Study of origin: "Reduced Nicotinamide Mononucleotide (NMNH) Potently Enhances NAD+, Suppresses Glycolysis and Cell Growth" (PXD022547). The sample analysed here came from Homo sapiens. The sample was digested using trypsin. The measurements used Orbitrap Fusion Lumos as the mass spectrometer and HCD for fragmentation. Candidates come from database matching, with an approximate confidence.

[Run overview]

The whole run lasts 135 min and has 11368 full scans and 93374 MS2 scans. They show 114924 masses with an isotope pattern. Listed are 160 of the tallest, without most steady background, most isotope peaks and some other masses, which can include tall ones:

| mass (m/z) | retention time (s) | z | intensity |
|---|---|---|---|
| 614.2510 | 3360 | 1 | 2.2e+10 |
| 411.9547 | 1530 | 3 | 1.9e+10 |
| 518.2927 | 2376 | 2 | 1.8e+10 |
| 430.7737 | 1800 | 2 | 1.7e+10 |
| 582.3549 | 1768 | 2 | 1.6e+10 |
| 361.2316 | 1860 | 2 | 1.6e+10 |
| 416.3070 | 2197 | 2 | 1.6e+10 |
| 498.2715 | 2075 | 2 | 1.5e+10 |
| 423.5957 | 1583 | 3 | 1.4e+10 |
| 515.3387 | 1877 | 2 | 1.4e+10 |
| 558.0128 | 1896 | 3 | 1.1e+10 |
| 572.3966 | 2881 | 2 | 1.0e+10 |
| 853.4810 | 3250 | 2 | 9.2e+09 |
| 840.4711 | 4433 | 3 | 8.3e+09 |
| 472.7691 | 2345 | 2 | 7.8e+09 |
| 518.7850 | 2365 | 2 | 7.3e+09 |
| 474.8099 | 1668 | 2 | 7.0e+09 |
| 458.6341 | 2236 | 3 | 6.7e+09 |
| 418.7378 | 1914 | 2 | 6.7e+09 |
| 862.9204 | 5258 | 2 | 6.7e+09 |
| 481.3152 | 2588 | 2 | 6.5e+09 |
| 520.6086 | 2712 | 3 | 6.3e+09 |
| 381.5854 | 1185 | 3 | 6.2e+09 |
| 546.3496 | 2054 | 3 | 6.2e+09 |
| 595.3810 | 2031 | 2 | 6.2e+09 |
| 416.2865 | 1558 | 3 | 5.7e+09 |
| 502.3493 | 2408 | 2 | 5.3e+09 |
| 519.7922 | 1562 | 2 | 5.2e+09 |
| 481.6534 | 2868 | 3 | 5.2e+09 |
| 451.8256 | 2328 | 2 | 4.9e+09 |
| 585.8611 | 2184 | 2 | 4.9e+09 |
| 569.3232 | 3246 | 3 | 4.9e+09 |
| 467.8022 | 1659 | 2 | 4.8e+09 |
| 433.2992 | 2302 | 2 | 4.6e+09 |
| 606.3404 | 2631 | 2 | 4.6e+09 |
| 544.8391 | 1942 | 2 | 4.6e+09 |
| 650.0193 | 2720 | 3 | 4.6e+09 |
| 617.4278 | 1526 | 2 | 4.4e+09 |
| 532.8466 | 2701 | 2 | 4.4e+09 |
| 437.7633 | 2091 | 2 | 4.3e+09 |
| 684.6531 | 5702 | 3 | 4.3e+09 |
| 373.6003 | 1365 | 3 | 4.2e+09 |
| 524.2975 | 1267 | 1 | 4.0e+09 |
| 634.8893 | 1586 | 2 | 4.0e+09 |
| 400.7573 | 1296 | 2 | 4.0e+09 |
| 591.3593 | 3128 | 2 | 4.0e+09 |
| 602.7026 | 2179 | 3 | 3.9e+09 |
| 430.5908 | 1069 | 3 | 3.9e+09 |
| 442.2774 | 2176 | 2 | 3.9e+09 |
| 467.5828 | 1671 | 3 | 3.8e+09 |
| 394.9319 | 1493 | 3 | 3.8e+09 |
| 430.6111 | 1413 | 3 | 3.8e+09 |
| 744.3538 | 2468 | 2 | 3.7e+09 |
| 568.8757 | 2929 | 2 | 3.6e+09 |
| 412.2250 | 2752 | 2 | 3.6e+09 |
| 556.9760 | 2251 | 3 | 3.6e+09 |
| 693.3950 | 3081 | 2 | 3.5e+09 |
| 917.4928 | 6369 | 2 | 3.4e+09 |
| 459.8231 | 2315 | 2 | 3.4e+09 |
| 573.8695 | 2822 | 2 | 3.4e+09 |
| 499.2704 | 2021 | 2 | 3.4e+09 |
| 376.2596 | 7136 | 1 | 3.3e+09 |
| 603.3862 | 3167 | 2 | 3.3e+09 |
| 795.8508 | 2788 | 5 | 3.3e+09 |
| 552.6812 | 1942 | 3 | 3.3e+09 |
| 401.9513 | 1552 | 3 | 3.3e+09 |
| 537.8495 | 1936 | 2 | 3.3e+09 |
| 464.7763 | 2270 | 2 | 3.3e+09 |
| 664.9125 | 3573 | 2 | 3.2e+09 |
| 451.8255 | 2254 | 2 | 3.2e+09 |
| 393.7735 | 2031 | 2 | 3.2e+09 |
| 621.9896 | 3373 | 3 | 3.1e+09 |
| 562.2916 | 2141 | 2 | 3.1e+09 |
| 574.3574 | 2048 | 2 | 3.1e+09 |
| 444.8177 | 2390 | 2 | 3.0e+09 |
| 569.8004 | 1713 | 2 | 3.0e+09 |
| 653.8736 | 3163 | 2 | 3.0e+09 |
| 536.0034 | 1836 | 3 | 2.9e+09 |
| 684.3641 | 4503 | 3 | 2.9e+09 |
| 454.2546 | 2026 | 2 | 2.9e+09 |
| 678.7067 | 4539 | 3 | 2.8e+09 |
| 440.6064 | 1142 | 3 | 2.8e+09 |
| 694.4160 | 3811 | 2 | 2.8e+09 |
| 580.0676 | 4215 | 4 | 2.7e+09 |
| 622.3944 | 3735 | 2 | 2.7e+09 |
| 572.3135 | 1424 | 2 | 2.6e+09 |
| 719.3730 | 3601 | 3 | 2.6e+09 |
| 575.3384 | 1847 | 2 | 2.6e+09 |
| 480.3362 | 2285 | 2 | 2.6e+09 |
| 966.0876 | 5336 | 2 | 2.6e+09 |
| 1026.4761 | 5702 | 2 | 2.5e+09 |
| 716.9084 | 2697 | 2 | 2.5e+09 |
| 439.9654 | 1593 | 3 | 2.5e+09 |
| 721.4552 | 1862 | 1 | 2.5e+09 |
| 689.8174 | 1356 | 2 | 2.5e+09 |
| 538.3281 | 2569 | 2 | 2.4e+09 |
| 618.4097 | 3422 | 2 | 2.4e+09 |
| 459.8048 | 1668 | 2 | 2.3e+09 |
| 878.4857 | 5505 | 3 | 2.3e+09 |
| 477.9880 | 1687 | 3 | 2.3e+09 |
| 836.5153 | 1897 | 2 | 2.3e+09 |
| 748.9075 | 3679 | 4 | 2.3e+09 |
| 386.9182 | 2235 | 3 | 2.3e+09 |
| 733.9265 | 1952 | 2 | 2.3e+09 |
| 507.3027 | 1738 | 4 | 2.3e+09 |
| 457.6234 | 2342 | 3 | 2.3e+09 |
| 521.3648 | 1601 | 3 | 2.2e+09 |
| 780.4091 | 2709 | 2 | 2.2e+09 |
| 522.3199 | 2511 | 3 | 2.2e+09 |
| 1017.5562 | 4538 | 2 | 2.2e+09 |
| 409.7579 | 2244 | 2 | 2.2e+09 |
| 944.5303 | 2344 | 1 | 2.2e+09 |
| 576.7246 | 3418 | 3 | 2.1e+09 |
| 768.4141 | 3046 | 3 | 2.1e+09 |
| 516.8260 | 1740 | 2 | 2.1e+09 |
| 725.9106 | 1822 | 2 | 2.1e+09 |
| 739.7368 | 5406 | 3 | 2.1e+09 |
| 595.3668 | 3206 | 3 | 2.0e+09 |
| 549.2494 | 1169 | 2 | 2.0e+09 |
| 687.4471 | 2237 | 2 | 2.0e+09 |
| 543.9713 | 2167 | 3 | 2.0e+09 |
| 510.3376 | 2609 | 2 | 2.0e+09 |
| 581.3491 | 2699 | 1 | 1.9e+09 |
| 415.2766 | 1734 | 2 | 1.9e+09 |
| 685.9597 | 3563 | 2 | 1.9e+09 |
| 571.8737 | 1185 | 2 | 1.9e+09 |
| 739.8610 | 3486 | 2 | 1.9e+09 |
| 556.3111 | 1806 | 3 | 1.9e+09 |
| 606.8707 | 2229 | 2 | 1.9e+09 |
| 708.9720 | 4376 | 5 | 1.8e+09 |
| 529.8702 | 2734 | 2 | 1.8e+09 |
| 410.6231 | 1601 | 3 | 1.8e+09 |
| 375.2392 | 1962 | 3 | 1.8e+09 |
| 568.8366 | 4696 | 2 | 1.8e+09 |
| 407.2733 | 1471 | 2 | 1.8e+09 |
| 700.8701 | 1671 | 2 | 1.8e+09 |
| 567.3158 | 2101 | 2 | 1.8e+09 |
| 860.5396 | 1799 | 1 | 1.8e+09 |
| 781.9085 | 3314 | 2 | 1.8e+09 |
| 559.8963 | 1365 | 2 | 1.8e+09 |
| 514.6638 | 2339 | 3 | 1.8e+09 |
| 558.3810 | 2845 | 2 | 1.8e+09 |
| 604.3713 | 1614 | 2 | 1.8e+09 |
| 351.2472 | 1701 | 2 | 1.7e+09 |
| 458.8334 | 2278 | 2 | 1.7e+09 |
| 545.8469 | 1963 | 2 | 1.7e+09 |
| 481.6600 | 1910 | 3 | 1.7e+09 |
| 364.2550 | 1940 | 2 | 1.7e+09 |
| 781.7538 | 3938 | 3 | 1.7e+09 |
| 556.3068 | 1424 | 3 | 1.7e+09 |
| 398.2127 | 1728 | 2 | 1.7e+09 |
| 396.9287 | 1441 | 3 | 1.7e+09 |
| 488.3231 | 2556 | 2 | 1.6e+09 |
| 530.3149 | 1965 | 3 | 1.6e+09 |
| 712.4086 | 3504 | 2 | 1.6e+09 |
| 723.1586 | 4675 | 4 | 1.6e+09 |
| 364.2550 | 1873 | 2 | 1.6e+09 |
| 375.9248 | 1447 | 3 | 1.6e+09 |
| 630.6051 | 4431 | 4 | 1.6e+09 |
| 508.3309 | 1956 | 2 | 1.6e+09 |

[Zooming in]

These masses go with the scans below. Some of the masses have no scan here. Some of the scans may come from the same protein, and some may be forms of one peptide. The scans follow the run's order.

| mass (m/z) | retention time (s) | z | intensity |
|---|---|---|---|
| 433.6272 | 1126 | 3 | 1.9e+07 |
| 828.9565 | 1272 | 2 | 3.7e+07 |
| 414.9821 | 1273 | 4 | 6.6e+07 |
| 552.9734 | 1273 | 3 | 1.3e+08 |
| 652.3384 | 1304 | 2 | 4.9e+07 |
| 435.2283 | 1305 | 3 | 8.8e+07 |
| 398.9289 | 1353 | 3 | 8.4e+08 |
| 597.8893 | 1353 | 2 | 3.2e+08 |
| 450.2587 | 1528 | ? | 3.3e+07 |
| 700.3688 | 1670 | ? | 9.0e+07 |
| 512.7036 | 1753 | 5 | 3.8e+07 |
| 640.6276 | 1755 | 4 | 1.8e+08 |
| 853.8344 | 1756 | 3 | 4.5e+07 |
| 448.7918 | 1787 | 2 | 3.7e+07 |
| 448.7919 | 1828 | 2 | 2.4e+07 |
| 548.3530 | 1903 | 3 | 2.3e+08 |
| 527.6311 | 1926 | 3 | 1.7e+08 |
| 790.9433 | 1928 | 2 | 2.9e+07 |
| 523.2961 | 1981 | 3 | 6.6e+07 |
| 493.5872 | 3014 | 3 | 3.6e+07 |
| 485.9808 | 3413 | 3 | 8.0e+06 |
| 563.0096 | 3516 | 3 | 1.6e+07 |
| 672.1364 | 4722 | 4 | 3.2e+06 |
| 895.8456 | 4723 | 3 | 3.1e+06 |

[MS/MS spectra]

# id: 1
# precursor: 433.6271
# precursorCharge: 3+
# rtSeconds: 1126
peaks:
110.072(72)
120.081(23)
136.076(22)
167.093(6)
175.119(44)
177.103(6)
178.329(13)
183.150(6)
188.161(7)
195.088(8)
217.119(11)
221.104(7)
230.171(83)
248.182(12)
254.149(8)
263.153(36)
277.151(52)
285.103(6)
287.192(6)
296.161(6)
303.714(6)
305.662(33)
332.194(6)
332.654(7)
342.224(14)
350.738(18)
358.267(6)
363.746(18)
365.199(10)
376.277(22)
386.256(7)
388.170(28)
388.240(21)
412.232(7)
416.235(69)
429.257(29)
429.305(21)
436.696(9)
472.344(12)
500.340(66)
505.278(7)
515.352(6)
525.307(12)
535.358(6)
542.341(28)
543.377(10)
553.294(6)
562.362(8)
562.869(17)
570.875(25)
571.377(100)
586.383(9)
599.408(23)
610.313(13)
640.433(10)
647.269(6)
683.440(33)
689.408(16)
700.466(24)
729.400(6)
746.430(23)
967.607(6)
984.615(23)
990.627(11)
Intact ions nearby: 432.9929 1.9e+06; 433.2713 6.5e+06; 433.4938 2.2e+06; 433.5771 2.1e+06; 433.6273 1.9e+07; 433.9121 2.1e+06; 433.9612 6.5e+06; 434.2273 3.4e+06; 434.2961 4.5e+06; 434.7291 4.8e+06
Interpretation: K(tmt)AAVPAK(tmt)R, about even; else (tmt)-KAAVPAK(tmt)R, less likely
Too few site-determining ions to place the modification firmly.
From: Nucleolar and coiled-body phosphoprotein 1 (NOLC1, Q14978), if the peptide is right
Explained peaks (first sequence): 230.171: cleaved tag | 500.340: b(3) | 175.119: y(1) | 683.440: y(4)-NH3 | 700.466: y(4) | 599.408: b(4) | 429.305: b(2) | 350.738: y(4)^2+ | 342.224: y(4)-NH3^2+ | 472.344: a(3) | 586.383: y(3)-NH3 | 515.352: y(2)-NH3

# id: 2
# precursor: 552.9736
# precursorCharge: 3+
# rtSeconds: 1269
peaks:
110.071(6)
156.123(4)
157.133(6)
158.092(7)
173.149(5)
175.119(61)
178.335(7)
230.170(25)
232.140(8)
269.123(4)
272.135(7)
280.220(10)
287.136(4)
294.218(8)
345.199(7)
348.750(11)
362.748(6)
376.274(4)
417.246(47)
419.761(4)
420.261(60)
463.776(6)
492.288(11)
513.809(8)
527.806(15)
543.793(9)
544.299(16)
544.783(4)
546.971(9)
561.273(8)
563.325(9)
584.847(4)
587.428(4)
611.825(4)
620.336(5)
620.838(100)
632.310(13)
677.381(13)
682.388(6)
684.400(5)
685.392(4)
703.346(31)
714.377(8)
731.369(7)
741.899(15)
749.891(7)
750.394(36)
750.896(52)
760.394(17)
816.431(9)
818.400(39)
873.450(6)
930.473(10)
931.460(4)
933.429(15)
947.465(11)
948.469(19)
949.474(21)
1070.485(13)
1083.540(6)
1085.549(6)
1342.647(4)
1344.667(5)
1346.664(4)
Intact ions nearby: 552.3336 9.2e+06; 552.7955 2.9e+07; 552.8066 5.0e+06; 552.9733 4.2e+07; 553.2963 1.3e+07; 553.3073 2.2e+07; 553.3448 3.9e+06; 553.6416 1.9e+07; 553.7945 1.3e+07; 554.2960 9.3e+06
Interpretation: (tmt)-K(tmt)HDSGAADLER, almost certain
From: Huntingtin-interacting protein K (HYPK, Q9NX55)
Explained peaks: 620.838: b(8)^2+ | 175.119: y(1) | 420.261: b(3)^2+ | 417.246: y(3) | 818.400: y(8) | 230.170: cleaved tag | 741.899: b(10)^2+ | 933.429: y(9) | 527.806: b(6)^2+ | 677.381: b(9)^2+ | 1070.485: y(10) | 492.288: b(5)^2+ | 546.971: precursor-H2O^3+ | 563.325: b(7)^2+ | 294.218: b(1)^2+ | 158.092: y(1)-NH3 | 731.369: y(7) | 362.748: b(2)^2+ | 463.776: b(4)^2+ | 110.071: imm H | 587.428: b(1) | 287.136: y(2)-NH3

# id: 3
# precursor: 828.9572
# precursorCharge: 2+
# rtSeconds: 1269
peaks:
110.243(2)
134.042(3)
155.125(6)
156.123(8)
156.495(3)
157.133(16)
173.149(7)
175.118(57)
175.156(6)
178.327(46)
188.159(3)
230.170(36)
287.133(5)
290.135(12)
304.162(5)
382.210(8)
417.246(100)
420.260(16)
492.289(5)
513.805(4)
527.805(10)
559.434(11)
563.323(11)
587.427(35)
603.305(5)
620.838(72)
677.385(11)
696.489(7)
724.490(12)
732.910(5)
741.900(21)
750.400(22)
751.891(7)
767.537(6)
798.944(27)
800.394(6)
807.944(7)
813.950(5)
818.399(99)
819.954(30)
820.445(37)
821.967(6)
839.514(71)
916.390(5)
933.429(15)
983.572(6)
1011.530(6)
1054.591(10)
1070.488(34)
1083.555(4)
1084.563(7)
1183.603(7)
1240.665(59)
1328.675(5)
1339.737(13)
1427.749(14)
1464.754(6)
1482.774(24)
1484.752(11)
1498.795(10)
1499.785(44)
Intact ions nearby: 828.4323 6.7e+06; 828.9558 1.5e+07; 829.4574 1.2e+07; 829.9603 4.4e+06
Same neutral mass as scan 2, at another charge and at about the same time. Recurring here: that scan's b(8)^2+, b(9)^2+, b(10)^2+, y(1), y(3), y(8), y(9) and y(10).
Interpretation: (tmt)-K(tmt)HDSGAADLER, almost certain
From: Huntingtin-interacting protein K (HYPK, Q9NX55)
Explained peaks: 417.246: y(3) | 818.399: y(8) | 620.838: b(8)^2+ | 839.514: b(3) | 1240.665: b(8) | 175.118: y(1) | 820.445: precursor-NH3^2+ | 230.170: cleaved tag | 587.427: b(1) | 1070.488: y(10) | 819.954: precursor-H2O^2+ | 1482.774: b(10) | 741.900: b(10)^2+ | 933.429: y(9) | 724.490: b(2) | 559.434: a(1) | 677.385: b(9)^2+ | 563.323: b(7)^2+ | 527.805: b(6)^2+ | 1054.591: b(6) | 696.489: a(2) | 800.394: y(8)-H2O | 983.572: b(5) | 287.133: y(2)-NH3 | 304.162: y(2) | 492.289: b(5)^2+ | 603.305: y(5) | 916.390: y(9)-NH3

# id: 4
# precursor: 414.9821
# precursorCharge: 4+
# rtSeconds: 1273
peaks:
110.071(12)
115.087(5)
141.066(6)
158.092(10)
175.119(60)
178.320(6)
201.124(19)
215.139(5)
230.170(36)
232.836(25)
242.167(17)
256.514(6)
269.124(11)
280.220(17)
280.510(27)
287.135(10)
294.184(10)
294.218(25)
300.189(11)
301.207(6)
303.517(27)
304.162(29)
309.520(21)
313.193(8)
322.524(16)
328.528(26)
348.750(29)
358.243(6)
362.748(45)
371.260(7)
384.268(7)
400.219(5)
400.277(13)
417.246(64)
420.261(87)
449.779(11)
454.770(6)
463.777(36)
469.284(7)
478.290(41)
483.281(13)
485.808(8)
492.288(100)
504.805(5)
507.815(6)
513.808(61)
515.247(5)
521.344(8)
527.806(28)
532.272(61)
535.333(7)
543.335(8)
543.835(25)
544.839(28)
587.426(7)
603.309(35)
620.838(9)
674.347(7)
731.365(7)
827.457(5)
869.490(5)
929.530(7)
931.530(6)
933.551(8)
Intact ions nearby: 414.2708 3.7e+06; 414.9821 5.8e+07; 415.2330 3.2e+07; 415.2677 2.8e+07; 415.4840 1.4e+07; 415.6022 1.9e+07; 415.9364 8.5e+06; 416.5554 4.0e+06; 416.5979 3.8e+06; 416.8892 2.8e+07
The same neutral mass as scan 2, in a different charge state and at about the same time. Shared peaks include scan 2's b(3)^2+, b(4)^2+, b(5)^2+, b(6)^2+, b(8)^2+, y(1), y(3) and y(7).
Interpretation: (tmt)-K(tmt)HDSGAADLER, almost certain
From: Huntingtin-interacting protein K (HYPK, Q9NX55)
Explained peaks: 492.288: b(5)^2+ | 420.261: b(3)^2+ | 417.246: y(3) | 532.272: y(4) | 175.119: y(1) | 362.748: b(2)^2+ | 463.777: b(4)^2+ | 230.170: cleaved tag | 603.309: y(5) | 304.162: y(2) | 527.806: b(6)^2+ | 280.510: b(3)^3+ | 328.528: b(5)^3+ | 294.218: b(1)^2+ | 309.520: b(4)^3+ | 242.167: b(2)^3+ | 483.281: b(5)-H2O^2+ | 110.071: imm H | 158.092: y(1)-NH3 | 287.135: y(2)-NH3 | 620.838: b(8)^2+ | 731.365: y(7) | 587.426: b(1) | 674.347: y(6) | 454.770: b(4)-H2O^2+ | 400.219: y(3)-NH3 | 515.247: y(4)-NH3

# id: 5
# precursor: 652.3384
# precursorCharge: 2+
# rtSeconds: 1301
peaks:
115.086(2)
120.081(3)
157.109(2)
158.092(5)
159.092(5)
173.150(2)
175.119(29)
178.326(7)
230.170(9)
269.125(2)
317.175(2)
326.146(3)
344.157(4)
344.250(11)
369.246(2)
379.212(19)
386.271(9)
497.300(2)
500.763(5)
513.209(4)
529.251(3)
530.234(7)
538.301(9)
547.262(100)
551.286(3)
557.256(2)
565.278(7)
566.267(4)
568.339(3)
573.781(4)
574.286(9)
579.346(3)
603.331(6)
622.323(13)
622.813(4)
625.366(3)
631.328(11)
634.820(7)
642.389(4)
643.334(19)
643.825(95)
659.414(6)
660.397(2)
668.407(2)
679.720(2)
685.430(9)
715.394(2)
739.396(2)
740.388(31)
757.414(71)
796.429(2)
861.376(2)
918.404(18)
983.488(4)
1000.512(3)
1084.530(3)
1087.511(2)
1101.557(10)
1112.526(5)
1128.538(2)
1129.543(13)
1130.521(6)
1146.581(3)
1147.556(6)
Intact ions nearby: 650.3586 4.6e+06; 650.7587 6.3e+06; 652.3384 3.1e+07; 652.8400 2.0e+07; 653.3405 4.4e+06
Interpretation: (tmt)-RGAAGDWGER, almost certain
From: Nucleolar and coiled-body phosphoprotein 1 (NOLC1, Q14978)
Explained peaks: 547.262: y(4) | 643.825: precursor-NH3^2+ | 757.414: b(6) | 740.388: b(6)-NH3 | 175.119: y(1) | 643.334: precursor-H2O^2+ | 379.212: b(6)^2+ | 918.404: y(9) | 1129.543: b(9) | 1101.557: a(9) | 386.271: b(1) | 230.170: cleaved tag | 565.278: b(9)^2+ | 530.234: y(4)-NH3 | 158.092: y(1)-NH3 | 500.763: b(8)^2+ | 159.092: imm W | 1112.526: b(9)-NH3 | 344.157: y(3)-NH3 | 642.389: b(5) | 983.488: b(8)-NH3 | 529.251: y(4)-H2O | 1000.512: b(8) | 625.366: b(5)-NH3 | 568.339: b(4)-NH3 | 497.300: b(3)-NH3 | 739.396: b(6)-H2O | 861.376: y(8) | 157.109: y(1)-H2O

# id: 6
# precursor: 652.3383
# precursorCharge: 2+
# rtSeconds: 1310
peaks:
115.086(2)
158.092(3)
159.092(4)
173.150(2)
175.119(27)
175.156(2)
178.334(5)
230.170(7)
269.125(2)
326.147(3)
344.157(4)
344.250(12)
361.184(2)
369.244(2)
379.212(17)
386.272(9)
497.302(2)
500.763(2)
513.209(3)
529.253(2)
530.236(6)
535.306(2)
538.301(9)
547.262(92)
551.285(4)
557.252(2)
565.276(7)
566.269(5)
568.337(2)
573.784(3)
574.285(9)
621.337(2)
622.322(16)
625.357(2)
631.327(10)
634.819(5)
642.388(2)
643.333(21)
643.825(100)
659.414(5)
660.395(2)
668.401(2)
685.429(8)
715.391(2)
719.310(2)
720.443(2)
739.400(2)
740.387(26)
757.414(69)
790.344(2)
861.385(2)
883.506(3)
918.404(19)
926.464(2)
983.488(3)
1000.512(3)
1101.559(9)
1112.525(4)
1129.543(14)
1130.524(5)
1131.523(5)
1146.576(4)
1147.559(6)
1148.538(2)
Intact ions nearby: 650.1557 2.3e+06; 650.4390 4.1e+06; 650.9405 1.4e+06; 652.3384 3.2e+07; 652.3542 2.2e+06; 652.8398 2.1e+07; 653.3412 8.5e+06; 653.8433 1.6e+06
The same precursor as scan 5 and at about the same time. The peaks in common include that scan's b(8), b(8)^2+, b(9), b(9)^2+, y(1), y(4), y(8) and y(9).
Interpretation: (tmt)-RGAAGDWGER, almost certain
From: Nucleolar and coiled-body phosphoprotein 1 (NOLC1, Q14978)
Explained peaks: 643.825: precursor-NH3^2+ | 547.262: y(4) | 757.414: b(6) | 175.119: y(1) | 740.387: b(6)-NH3 | 643.333: precursor-H2O^2+ | 918.404: y(9) | 379.212: b(6)^2+ | 1129.543: b(9) | 1101.559: a(9) | 386.272: b(1) | 565.276: b(9)^2+ | 230.170: cleaved tag | 530.236: y(4)-NH3 | 1112.525: b(9)-NH3 | 344.157: y(3)-NH3 | 159.092: imm W | 983.488: b(8)-NH3 | 158.092: y(1)-NH3 | 1000.512: b(8) | 568.337: b(4)-NH3 | 500.763: b(8)^2+ | 861.385: y(8) | 361.184: y(3) | 497.302: b(3)-NH3 | 790.344: y(7) | 625.357: b(5)-NH3 | 739.400: b(6)-H2O | 529.253: y(4)-H2O | 926.464: b(7)-NH3 | 642.388: b(5) | 719.310: y(6)

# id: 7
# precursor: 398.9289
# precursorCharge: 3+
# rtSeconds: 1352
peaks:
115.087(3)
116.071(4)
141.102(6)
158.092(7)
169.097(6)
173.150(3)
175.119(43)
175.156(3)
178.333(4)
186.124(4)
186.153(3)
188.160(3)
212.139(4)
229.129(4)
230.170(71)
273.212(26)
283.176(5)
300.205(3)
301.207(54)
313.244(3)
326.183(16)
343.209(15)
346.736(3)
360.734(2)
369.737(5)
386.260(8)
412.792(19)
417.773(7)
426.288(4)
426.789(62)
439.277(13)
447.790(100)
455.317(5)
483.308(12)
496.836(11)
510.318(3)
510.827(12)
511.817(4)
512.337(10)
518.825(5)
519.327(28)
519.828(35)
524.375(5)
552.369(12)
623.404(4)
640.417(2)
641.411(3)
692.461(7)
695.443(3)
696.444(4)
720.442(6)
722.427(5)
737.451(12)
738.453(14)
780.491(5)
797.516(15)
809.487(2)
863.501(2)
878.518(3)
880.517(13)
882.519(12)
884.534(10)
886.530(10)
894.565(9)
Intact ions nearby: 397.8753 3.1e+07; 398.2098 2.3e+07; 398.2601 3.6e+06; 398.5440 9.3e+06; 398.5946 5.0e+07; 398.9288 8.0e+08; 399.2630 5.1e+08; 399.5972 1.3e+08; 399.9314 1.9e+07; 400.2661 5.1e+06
Interpretation: (tmt)-APPK(tmt)PAR, about even
From: Nucleolar and coiled-body phosphoprotein 1 (NOLC1, Q14978), if the peptide is right
Explained peaks: 447.790: y(6)^2+ | 230.170: cleaved tag | 426.789: b(4)^2+ | 301.207: b(1) | 175.119: y(1) | 273.212: a(1) | 326.183: y(3)-NH3 | 797.516: y(5) | 343.209: y(3) | 439.277: y(6)-NH3^2+ | 552.369: PPK(tmt) internal | 894.565: y(6) | 158.092: y(1)-NH3 | 169.097: PA internal | 141.102: PA-CO internal | 455.317: PK(tmt) internal | 780.491: y(5)-NH3 | 229.129: y(2)-NH3 | 623.404: PK(tmt)PA internal

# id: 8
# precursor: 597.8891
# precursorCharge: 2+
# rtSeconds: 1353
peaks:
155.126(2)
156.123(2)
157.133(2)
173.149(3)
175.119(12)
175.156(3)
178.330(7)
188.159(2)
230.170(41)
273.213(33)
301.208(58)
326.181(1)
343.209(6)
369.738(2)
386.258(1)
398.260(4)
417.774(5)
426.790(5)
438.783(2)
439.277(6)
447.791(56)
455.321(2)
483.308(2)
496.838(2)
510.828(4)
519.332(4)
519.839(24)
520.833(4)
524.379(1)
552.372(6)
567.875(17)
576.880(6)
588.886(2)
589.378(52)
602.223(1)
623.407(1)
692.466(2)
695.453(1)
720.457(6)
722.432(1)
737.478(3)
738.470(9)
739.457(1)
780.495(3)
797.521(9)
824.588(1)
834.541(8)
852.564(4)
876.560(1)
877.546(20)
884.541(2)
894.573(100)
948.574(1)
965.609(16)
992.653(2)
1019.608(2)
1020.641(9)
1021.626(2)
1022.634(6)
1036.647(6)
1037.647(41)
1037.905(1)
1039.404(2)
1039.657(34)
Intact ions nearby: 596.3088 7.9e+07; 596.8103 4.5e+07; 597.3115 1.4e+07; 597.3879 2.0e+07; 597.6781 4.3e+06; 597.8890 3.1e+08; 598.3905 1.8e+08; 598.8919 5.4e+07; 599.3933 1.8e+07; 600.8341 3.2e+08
Interpretation: not identified

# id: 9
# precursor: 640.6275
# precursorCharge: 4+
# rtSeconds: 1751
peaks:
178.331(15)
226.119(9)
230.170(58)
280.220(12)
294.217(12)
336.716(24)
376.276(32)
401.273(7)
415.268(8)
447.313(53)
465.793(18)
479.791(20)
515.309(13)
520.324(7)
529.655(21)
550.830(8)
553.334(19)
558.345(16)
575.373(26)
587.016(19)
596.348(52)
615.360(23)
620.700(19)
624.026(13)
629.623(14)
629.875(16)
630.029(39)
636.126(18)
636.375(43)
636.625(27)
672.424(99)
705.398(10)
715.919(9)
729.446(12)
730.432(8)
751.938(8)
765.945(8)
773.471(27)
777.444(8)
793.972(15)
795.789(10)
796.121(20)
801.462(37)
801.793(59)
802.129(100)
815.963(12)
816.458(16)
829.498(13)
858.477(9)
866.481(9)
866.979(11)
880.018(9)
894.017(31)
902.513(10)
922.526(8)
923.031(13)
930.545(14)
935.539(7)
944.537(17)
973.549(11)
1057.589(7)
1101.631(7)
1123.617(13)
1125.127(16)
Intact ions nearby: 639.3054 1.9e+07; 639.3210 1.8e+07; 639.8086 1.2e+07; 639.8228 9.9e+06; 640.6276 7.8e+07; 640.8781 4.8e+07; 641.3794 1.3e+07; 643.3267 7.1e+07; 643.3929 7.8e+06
Interpretation: (tmt)-K(tmt)QNEAAK(tmt)EAETPQAK(tmt), almost certain
From: Nucleolar and coiled-body phosphoprotein 1 (NOLC1, Q14978)
Explained peaks: 672.424: y(4) | 230.170: cleaved tag | 447.313: y(2) | 596.348: b(10)^3+ | 636.375: precursor-NH3^4+ | 630.029: b(11)^3+ | 801.462: y(11)^2+ | 376.276: y(1) | 894.017: b(10)^2+ | 636.625: precursor-NH3^4+ M+1 | 773.471: y(5) | 575.373: y(3) | 336.716: y(4)^2+ | 529.655: b(8)^3+ | 479.791: b(4)^2+ | 553.334: b(9)^3+ | 636.126: precursor-H2O^4+ | 944.537: b(11)^2+ | 558.345: y(3)-NH3 | 793.972: b(8)^2+ | 515.309: b(5)^2+ | 829.498: b(9)^2+ | 294.217: b(1)^2+ | 973.549: y(7) | 902.513: y(6) | 226.119: PQ internal | 550.830: b(6)^2+ | 415.268: b(3)^2+ | 730.432: y(9)^2+ | 765.945: y(10)^2+ | 935.539: b(11)-H2O^2+

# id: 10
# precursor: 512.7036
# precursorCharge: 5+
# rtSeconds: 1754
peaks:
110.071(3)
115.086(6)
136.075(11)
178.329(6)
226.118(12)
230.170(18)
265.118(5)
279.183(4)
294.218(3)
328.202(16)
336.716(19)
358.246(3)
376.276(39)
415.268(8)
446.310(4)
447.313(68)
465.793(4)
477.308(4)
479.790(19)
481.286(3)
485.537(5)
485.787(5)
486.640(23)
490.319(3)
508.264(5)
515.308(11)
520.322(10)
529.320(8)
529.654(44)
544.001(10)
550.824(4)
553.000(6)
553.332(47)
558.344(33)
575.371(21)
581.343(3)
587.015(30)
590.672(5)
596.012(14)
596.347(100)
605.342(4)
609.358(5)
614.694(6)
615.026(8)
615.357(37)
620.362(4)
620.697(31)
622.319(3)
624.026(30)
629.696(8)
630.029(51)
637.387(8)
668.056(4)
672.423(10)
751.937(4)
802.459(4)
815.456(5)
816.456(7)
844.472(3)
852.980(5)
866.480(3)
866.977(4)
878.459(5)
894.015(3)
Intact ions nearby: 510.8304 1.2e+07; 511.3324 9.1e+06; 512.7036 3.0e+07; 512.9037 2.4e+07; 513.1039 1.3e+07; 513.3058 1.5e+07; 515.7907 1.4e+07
Same neutral mass as scan 9, in a different charge state and at about the same time. Shared peaks include scan 9's b(10)^2+, b(10)^3+, b(11)^3+, y(1), y(2), y(3), y(4) and y(4)^2+.
Interpretation: (tmt)-K(tmt)QNEAAK(tmt)EAETPQAK(tmt), almost certain
From: Nucleolar and coiled-body phosphoprotein 1 (NOLC1, Q14978)
Explained peaks: 596.347: b(10)^3+ | 447.313: y(2) | 630.029: b(11)^3+ | 553.332: b(9)^3+ | 529.654: b(8)^3+ | 376.276: y(1) | 558.344: y(3)-NH3 | 486.640: b(7)^3+ | 575.371: y(3) | 336.716: y(4)^2+ | 479.790: b(4)^2+ | 230.170: cleaved tag | 328.202: y(4)-NH3^2+ | 226.118: PQ internal | 515.308: b(5)^2+ | 672.423: y(4) | 415.268: b(3)^2+ | 550.824: b(6)^2+ | 894.015: b(10)^2+ | 358.246: b(2)^2+ | 294.218: b(1)^2+

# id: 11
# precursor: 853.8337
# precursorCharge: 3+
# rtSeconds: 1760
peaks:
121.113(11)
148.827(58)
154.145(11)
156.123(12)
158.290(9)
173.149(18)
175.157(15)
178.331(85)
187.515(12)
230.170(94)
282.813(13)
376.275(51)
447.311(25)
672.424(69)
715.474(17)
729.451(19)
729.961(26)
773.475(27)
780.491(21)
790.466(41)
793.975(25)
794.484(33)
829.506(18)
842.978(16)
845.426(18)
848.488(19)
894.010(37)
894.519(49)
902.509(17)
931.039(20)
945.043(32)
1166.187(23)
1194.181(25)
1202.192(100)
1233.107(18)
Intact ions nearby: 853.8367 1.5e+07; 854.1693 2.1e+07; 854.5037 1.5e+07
The same neutral mass as scan 9, in a different charge state and at about the same time. Recurring here: that scan's b(8)^2+, b(9)^2+, b(10)^2+, y(1), y(2), y(4), y(5) and y(6).
Interpretation: (tmt)-K(tmt)QNEAAK(tmt)EAETPQAK(tmt), almost certain
From: Nucleolar and coiled-body phosphoprotein 1 (NOLC1, Q14978)
Explained peaks: 230.170: cleaved tag | 672.424: y(4) | 376.275: y(1) | 894.519: b(10)^2+ M+1 | 894.010: b(10)^2+ | 773.475: y(5) | 447.311: y(2) | 793.975: b(8)^2+ | 729.451: b(7)^2+ | 829.506: b(9)^2+ | 715.474: b(2) | 902.509: y(6)

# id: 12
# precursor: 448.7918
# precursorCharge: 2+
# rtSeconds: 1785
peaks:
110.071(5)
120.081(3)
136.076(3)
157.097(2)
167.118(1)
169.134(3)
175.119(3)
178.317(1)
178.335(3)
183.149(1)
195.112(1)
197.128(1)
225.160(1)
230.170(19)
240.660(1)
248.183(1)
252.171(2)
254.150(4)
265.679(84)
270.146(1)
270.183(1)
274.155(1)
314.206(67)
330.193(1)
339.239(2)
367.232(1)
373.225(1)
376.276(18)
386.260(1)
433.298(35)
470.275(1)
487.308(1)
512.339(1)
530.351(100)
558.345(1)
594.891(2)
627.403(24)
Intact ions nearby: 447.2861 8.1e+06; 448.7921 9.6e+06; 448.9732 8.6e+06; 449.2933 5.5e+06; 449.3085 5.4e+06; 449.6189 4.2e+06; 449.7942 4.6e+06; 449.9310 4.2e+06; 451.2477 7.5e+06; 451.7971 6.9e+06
Interpretation: VGLPPGK(tmt), almost certain
From: Nucleolar and coiled-body phosphoprotein 1 (NOLC1, Q14978)
Explained peaks: 530.351: y(3) | 314.206: y(4)^2+ | 433.298: y(2) | 627.403: y(4) | 230.170: cleaved tag | 376.276: y(1) | 157.097: b(2) | 252.171: b(3)-H2O | 339.239: a(4) | 270.183: b(3) | 512.339: y(3)-H2O | 195.112: PP internal | 167.118: PP-CO internal | 367.232: b(4)

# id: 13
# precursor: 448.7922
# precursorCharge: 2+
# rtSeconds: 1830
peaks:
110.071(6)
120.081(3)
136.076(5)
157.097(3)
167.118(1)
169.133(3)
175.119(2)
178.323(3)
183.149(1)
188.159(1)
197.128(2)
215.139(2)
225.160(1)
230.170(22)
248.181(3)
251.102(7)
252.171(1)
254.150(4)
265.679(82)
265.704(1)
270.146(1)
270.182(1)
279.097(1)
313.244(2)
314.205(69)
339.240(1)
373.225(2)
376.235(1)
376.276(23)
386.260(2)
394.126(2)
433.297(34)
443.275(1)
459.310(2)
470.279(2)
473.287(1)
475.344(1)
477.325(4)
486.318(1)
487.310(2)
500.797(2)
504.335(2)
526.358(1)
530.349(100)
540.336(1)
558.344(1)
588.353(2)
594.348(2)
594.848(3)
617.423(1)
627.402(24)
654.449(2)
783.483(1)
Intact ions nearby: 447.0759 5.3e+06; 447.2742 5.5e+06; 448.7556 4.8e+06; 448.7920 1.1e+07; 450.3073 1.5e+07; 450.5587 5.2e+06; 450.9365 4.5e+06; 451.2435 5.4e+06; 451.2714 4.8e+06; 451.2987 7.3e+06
Same precursor as scan 12. Shared peaks include that scan's b(2), b(3), y(1), y(2), y(3), y(4) and y(4)^2+.
Interpretation: VGLPPGK(tmt), highly likely
From: Nucleolar and coiled-body phosphoprotein 1 (NOLC1, Q14978)
Explained peaks: 530.349: y(3) | 314.205: y(4)^2+ | 433.297: y(2) | 627.402: y(4) | 376.276: y(1) | 230.170: cleaved tag | 157.097: b(2) | 252.171: b(3)-H2O | 270.182: b(3)

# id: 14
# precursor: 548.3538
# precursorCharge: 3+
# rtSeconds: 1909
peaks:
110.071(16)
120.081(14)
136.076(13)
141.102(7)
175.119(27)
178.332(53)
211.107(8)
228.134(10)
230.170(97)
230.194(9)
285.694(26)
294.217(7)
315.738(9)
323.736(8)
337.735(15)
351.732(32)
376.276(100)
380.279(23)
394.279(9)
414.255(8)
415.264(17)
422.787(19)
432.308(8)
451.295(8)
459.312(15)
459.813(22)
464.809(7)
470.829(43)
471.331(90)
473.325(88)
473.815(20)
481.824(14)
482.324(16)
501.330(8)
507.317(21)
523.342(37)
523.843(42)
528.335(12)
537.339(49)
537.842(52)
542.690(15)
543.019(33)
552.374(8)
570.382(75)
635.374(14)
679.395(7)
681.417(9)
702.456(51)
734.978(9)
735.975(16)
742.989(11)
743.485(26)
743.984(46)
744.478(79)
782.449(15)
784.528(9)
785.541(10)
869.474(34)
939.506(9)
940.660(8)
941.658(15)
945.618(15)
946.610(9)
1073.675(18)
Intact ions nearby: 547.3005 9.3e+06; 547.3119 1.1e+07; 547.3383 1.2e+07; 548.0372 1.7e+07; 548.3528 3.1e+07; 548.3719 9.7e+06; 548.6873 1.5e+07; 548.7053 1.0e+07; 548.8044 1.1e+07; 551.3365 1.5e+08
Interpretation: (tmt)-K(tmt)SLGTQPPK(tmt), almost certain
From: Nucleolar and coiled-body phosphoprotein 1 (NOLC1, Q14978)
Explained peaks: 376.276: y(1) | 230.170: cleaved tag | 473.325: y(2) | 570.382: y(3) | 537.842: b(6)^2+ M+1 | 537.339: b(6)^2+ | 285.694: y(3)^2+ | 422.787: b(4)^2+ | 1073.675: b(6) | 945.618: b(5) | 337.735: b(2)^2+ | 528.335: b(6)-H2O^2+ | 394.279: b(3)^2+ | 681.417: y(4)-NH3 | 552.374: y(3)-H2O | 294.217: b(1)^2+

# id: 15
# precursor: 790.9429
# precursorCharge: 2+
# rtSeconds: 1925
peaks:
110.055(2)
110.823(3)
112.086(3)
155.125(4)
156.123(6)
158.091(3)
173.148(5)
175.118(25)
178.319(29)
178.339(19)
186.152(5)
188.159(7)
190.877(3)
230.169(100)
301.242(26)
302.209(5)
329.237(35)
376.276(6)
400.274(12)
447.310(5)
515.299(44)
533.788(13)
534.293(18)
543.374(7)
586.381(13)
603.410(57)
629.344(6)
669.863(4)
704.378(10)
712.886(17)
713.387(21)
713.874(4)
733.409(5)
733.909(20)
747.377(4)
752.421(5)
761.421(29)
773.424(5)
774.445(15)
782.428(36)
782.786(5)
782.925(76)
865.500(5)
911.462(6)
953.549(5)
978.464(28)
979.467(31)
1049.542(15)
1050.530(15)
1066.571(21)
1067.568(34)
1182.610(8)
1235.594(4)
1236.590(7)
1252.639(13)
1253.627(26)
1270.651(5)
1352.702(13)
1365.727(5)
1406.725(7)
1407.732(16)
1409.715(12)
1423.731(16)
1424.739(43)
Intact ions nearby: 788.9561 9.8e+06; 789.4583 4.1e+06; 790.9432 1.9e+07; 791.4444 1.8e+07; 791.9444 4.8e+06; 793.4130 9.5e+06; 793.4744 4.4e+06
Interpretation: (tmt)-VADNSFDAK(tmt)R, almost certain
From: Nucleolar and coiled-body phosphoprotein 1 (NOLC1, Q14978)
Explained peaks: 230.169: cleaved tag | 603.410: y(3) | 515.299: b(3) | 782.428: precursor-NH3^2+ | 329.237: b(1) | 979.467: b(7) M+1 | 978.464: b(7) | 301.242: a(1) | 175.118: y(1) | 1066.571: y(7) | 1049.542: y(7)-NH3 | 1252.639: y(9) | 586.381: y(3)-NH3 | 533.788: y(7)^2+ | 400.274: b(2) | 629.344: b(4) | 865.500: y(5) | 158.091: y(1)-NH3 | 112.086: imm R-NH3

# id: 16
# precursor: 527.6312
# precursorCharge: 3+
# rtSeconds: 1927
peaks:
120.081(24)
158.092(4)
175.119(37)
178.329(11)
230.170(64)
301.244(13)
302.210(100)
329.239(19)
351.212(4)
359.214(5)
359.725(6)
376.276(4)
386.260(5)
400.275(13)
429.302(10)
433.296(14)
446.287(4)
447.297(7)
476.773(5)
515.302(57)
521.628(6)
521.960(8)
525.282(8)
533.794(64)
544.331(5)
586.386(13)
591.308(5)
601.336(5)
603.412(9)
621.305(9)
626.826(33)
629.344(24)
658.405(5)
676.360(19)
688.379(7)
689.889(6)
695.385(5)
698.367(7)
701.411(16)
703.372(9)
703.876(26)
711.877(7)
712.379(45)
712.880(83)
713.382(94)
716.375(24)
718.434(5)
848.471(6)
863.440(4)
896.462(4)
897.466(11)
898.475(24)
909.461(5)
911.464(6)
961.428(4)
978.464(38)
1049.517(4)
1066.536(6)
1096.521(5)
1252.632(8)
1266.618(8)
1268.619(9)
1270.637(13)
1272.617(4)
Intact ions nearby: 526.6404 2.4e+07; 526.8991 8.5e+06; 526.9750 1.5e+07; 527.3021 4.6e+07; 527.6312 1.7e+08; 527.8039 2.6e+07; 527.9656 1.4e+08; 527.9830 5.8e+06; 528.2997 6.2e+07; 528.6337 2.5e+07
Same neutral mass as scan 15, at another charge and at about the same time. Recurring here: that scan's b(2), b(3), b(4), b(7), y(1), y(3), y(7)^2+ and y(9).
Interpretation: (tmt)-VADNSFDAK(tmt)R, almost certain
From: Nucleolar and coiled-body phosphoprotein 1 (NOLC1, Q14978)
Explained peaks: 302.210: y(3)^2+ | 230.170: cleaved tag | 533.794: y(7)^2+ | 515.302: b(3) | 978.464: b(7) | 175.119: y(1) | 626.826: y(9)^2+ | 703.876: b(9)^2+ | 716.375: b(5) | 120.081: imm F | 629.344: b(4) | 329.239: b(1) | 701.411: y(4)-NH3 | 586.386: y(3)-NH3 | 301.244: a(1) | 400.275: b(2) | 429.302: AK(tmt) internal | 603.412: y(3) | 525.282: y(7)-NH3^2+ | 1252.632: y(9) | 521.960: precursor-NH3^3+ | 698.367: b(5)-H2O | 688.379: a(5) | 848.471: y(5)-NH3 | 521.628: precursor-H2O^3+ | 359.725: y(4)^2+ | 591.308: y(8)^2+ | 476.773: y(6)^2+ | 718.434: y(4) | 544.331: DAK(tmt) internal | 1049.517: b(8) | 158.092: y(1)-NH3 | 863.440: b(6) | 351.212: y(4)-NH3^2+

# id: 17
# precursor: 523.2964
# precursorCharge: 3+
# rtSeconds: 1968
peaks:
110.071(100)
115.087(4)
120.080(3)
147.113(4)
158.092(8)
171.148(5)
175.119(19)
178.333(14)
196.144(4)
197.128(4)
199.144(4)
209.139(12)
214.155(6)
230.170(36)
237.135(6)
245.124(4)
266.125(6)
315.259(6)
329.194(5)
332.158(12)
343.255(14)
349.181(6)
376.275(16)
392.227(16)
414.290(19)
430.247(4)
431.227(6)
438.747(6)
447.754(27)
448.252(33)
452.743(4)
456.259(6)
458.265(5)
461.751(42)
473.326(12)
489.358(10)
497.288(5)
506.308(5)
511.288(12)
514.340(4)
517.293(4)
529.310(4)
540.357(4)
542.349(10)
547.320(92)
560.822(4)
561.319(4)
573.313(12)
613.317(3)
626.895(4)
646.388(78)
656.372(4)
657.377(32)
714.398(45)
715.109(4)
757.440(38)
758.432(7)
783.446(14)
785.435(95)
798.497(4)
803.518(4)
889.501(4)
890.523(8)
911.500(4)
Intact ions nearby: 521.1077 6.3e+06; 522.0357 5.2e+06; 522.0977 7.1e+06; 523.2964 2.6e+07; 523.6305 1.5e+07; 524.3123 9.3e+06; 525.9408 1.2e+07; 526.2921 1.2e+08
Interpretation: (tmt)-LAQDGAHVVVSSR, almost certain
From: Dehydrogenase/reductase SDR family member 4 (DHRS4, Q9BTZ2)
Explained peaks: 110.071: imm H | 785.435: b(6) | 547.320: y(5) | 646.388: y(6) | 714.398: b(5) | 461.751: b(7)^2+ | 757.440: a(6) | 230.170: cleaved tag | 448.252: y(4) | 657.377: b(4) | 175.119: y(1) | 414.290: b(2) | 392.227: y(7)^2+ | 343.255: b(1) | 783.446: y(7) | 209.139: HV-CO internal | 511.288: b(8)^2+ | 332.158: y(3)-NH3 | 542.349: b(3) | 158.092: y(1)-NH3 | 237.135: HV internal | 349.181: y(3) | 456.259: y(9)^2+ | 431.227: y(4)-NH3 | 315.259: a(1) | 266.125: GAH internal | 171.148: VV-CO internal | 561.319: b(9)^2+ M+1 | 529.310: y(5)-H2O | 560.822: b(9)^2+ | 517.293: precursor-H2O^3+ | 911.500: y(9) | 199.144: VV internal | 245.124: y(2)-NH3 | 452.743: b(7)-H2O^2+ | 613.317: y(12)^2+

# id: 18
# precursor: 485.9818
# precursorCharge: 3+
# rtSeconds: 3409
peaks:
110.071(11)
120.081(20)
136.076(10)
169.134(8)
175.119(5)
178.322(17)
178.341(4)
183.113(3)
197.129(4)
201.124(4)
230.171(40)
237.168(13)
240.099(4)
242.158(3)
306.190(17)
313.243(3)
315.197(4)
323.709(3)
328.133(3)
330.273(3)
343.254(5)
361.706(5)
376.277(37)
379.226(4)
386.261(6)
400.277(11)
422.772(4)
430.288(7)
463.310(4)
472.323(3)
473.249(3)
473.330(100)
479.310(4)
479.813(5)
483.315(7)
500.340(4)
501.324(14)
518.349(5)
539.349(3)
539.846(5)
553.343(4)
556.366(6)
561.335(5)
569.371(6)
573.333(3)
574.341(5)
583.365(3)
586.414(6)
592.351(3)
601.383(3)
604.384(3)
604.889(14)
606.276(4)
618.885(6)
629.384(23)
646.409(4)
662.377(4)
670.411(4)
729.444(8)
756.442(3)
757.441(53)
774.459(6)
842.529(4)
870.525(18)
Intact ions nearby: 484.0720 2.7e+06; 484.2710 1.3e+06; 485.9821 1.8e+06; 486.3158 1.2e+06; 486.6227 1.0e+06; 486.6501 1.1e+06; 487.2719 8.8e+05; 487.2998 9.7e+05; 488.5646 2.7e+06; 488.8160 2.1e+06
Interpretation: (tmt)-LGTQQLIPK(tmt), almost certain
From: Rho guanine nucleotide exchange factor 16 (ARHGEF16, Q5VV41)
Explained peaks: 473.330: y(2) | 757.441: b(5) | 230.171: cleaved tag | 376.277: y(1) | 629.384: b(4) | 870.525: b(6) | 501.324: b(3) | 237.168: y(2)^2+ | 400.277: b(2) | 729.444: a(5) | 483.315: b(3)-H2O | 586.414: y(3) | 343.254: b(1) | 842.529: a(6)

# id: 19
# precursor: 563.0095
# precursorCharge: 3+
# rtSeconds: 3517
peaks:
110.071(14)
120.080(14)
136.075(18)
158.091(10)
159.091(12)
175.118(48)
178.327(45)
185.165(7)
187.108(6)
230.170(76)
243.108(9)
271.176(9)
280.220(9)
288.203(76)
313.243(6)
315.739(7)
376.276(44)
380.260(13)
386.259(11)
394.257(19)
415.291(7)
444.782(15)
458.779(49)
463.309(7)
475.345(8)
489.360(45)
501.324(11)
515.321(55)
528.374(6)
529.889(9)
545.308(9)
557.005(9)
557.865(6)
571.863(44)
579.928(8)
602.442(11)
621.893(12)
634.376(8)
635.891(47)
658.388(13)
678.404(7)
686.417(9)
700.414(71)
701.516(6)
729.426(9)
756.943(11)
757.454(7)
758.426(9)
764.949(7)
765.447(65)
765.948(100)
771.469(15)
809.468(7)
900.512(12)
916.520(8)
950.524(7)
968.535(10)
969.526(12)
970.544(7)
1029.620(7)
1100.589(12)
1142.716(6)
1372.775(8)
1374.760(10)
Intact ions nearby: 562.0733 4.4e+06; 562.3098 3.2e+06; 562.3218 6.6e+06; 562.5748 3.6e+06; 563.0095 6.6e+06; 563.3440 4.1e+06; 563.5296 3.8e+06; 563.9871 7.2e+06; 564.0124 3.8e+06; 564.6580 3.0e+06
Interpretation: (tmt)-K(tmt)AEELLQELR, almost certain
From: Liprin-beta-2 (PPFIBP2, Q8ND30)
Explained peaks: 230.170: cleaved tag | 288.203: y(2) | 700.414: b(8)^2+ | 515.321: b(5)^2+ | 458.779: b(4)^2+ | 175.118: y(1) | 635.891: b(7)^2+ | 571.863: b(6)^2+ | 394.257: b(3)^2+ | 771.469: y(6) | 658.388: y(5) | 900.512: y(7) | 1100.589: y(9) | 158.091: y(1)-NH3 | 545.308: y(4) | 557.005: precursor-H2O^3+ | 271.176: y(2)-NH3 | 1142.716: b(6)

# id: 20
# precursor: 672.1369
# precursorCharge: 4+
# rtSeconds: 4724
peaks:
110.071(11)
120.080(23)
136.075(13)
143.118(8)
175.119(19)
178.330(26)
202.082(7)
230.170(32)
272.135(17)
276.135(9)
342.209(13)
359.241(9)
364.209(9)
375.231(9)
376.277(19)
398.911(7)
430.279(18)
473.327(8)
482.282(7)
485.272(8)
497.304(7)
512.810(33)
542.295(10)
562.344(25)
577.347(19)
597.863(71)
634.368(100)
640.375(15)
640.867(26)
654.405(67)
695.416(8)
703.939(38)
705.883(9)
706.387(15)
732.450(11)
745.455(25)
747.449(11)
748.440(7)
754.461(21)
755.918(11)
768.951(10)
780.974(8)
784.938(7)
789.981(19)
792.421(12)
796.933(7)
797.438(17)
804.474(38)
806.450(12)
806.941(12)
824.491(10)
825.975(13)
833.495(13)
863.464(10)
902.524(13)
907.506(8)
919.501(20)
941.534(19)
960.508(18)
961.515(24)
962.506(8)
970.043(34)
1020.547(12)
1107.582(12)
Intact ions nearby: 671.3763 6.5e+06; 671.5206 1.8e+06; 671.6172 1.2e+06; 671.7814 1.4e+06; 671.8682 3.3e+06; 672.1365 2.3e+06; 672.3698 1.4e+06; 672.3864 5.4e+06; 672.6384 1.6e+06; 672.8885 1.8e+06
Interpretation: RDPLANK(tmt)VALVTASTDGIGFAIAR, almost certain
From: Dehydrogenase/reductase SDR family member 4 (DHRS4, Q9BTZ2)
Explained peaks: 634.368: y(6) | 597.863: b(9)^2+ | 654.405: b(10)^2+ | 703.939: b(11)^2+ | 804.474: y(8) | 970.043: b(17)^2+ | 512.810: b(7)^2+ | 230.170: cleaved tag | 745.455: b(12)-H2O^2+ | 562.344: b(8)^2+ | 120.080: imm F | 754.461: b(12)^2+ | 919.501: y(9) | 577.347: y(5) | 175.119: y(1) | 789.981: b(13)^2+ | 941.534: b(16)^2+ | 430.279: y(4) | 272.135: b(2) | 833.495: b(14)^2+ | 342.209: b(7)^3+ | 1020.547: y(10) | 1107.582: y(11) | 747.449: y(7) | 824.491: b(14)-H2O^2+ | 375.231: b(8)^3+ | 359.241: y(3) | 276.135: GFA internal | 780.974: b(13)-H2O^2+ | 398.911: b(9)^3+

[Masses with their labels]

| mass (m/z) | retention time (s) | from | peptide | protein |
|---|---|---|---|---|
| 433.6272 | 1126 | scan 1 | K(tmt)AAVPAK(tmt)R (only a guess) | NOLC1, if the peptide is right |
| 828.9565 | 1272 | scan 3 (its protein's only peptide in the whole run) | (tmt)-K(tmt)HDSGAADLER | HYPK (rests on one peptide) |
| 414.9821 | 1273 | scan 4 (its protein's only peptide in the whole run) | (tmt)-K(tmt)HDSGAADLER | HYPK (rests on one peptide) |
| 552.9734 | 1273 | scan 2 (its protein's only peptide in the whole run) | (tmt)-K(tmt)HDSGAADLER | HYPK (rests on one peptide) |
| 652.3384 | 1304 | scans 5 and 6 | (tmt)-RGAAGDWGER | NOLC1 |
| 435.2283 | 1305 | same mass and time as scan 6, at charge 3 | (tmt)-RGAAGDWGER | NOLC1 |
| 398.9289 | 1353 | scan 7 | (tmt)-APPK(tmt)PAR (uncertain) | NOLC1, if the peptide is right |
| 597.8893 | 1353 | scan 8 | unlabelled | - |
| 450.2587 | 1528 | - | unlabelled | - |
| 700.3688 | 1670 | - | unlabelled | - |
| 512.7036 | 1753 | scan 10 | (tmt)-K(tmt)QNEAAK(tmt)EAETPQAK(tmt) | NOLC1 |
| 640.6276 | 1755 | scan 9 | (tmt)-K(tmt)QNEAAK(tmt)EAETPQAK(tmt) | NOLC1 |
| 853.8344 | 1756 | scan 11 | (tmt)-K(tmt)QNEAAK(tmt)EAETPQAK(tmt) | NOLC1 |
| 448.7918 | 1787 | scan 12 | VGLPPGK(tmt) | NOLC1 |
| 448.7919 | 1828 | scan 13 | VGLPPGK(tmt) | NOLC1 |
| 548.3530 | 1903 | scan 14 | (tmt)-K(tmt)SLGTQPPK(tmt) | NOLC1 |
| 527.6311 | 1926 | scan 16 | (tmt)-VADNSFDAK(tmt)R | NOLC1 |
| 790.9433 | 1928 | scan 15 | (tmt)-VADNSFDAK(tmt)R | NOLC1 |
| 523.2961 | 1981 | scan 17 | (tmt)-LAQDGAHVVVSSR | DHRS4 |
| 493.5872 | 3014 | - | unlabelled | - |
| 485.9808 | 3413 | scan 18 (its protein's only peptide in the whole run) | (tmt)-LGTQQLIPK(tmt) | ARHGEF16 (rests on one peptide) |
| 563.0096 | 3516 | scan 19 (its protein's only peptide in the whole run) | (tmt)-K(tmt)AEELLQELR | PPFIBP2 (rests on one peptide) |
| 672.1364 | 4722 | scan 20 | RDPLANK(tmt)VALVTASTDGIGFAIAR | DHRS4 |
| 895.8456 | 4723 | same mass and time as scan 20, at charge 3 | RDPLANK(tmt)VALVTASTDGIGFAIAR | DHRS4 |

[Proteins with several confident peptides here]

- Scans 5, 6, 9, 10, 11, 12, 13, 14, 15 and 16: 5 peptides of Nucleolar and coiled-body phosphoprotein 1 (NOLC1, Q14978). These scans cover residues 112-118, 302-310, 587-601 and 639-657 of its 699 residues. Scans 1 and 7 may belong here too.
- Scans 17 and 20: 2 peptides of Dehydrogenase/reductase SDR family member 4 (DHRS4, Q9BTZ2). These scans cover residues 27-50 and 52-64 of its 278 residues.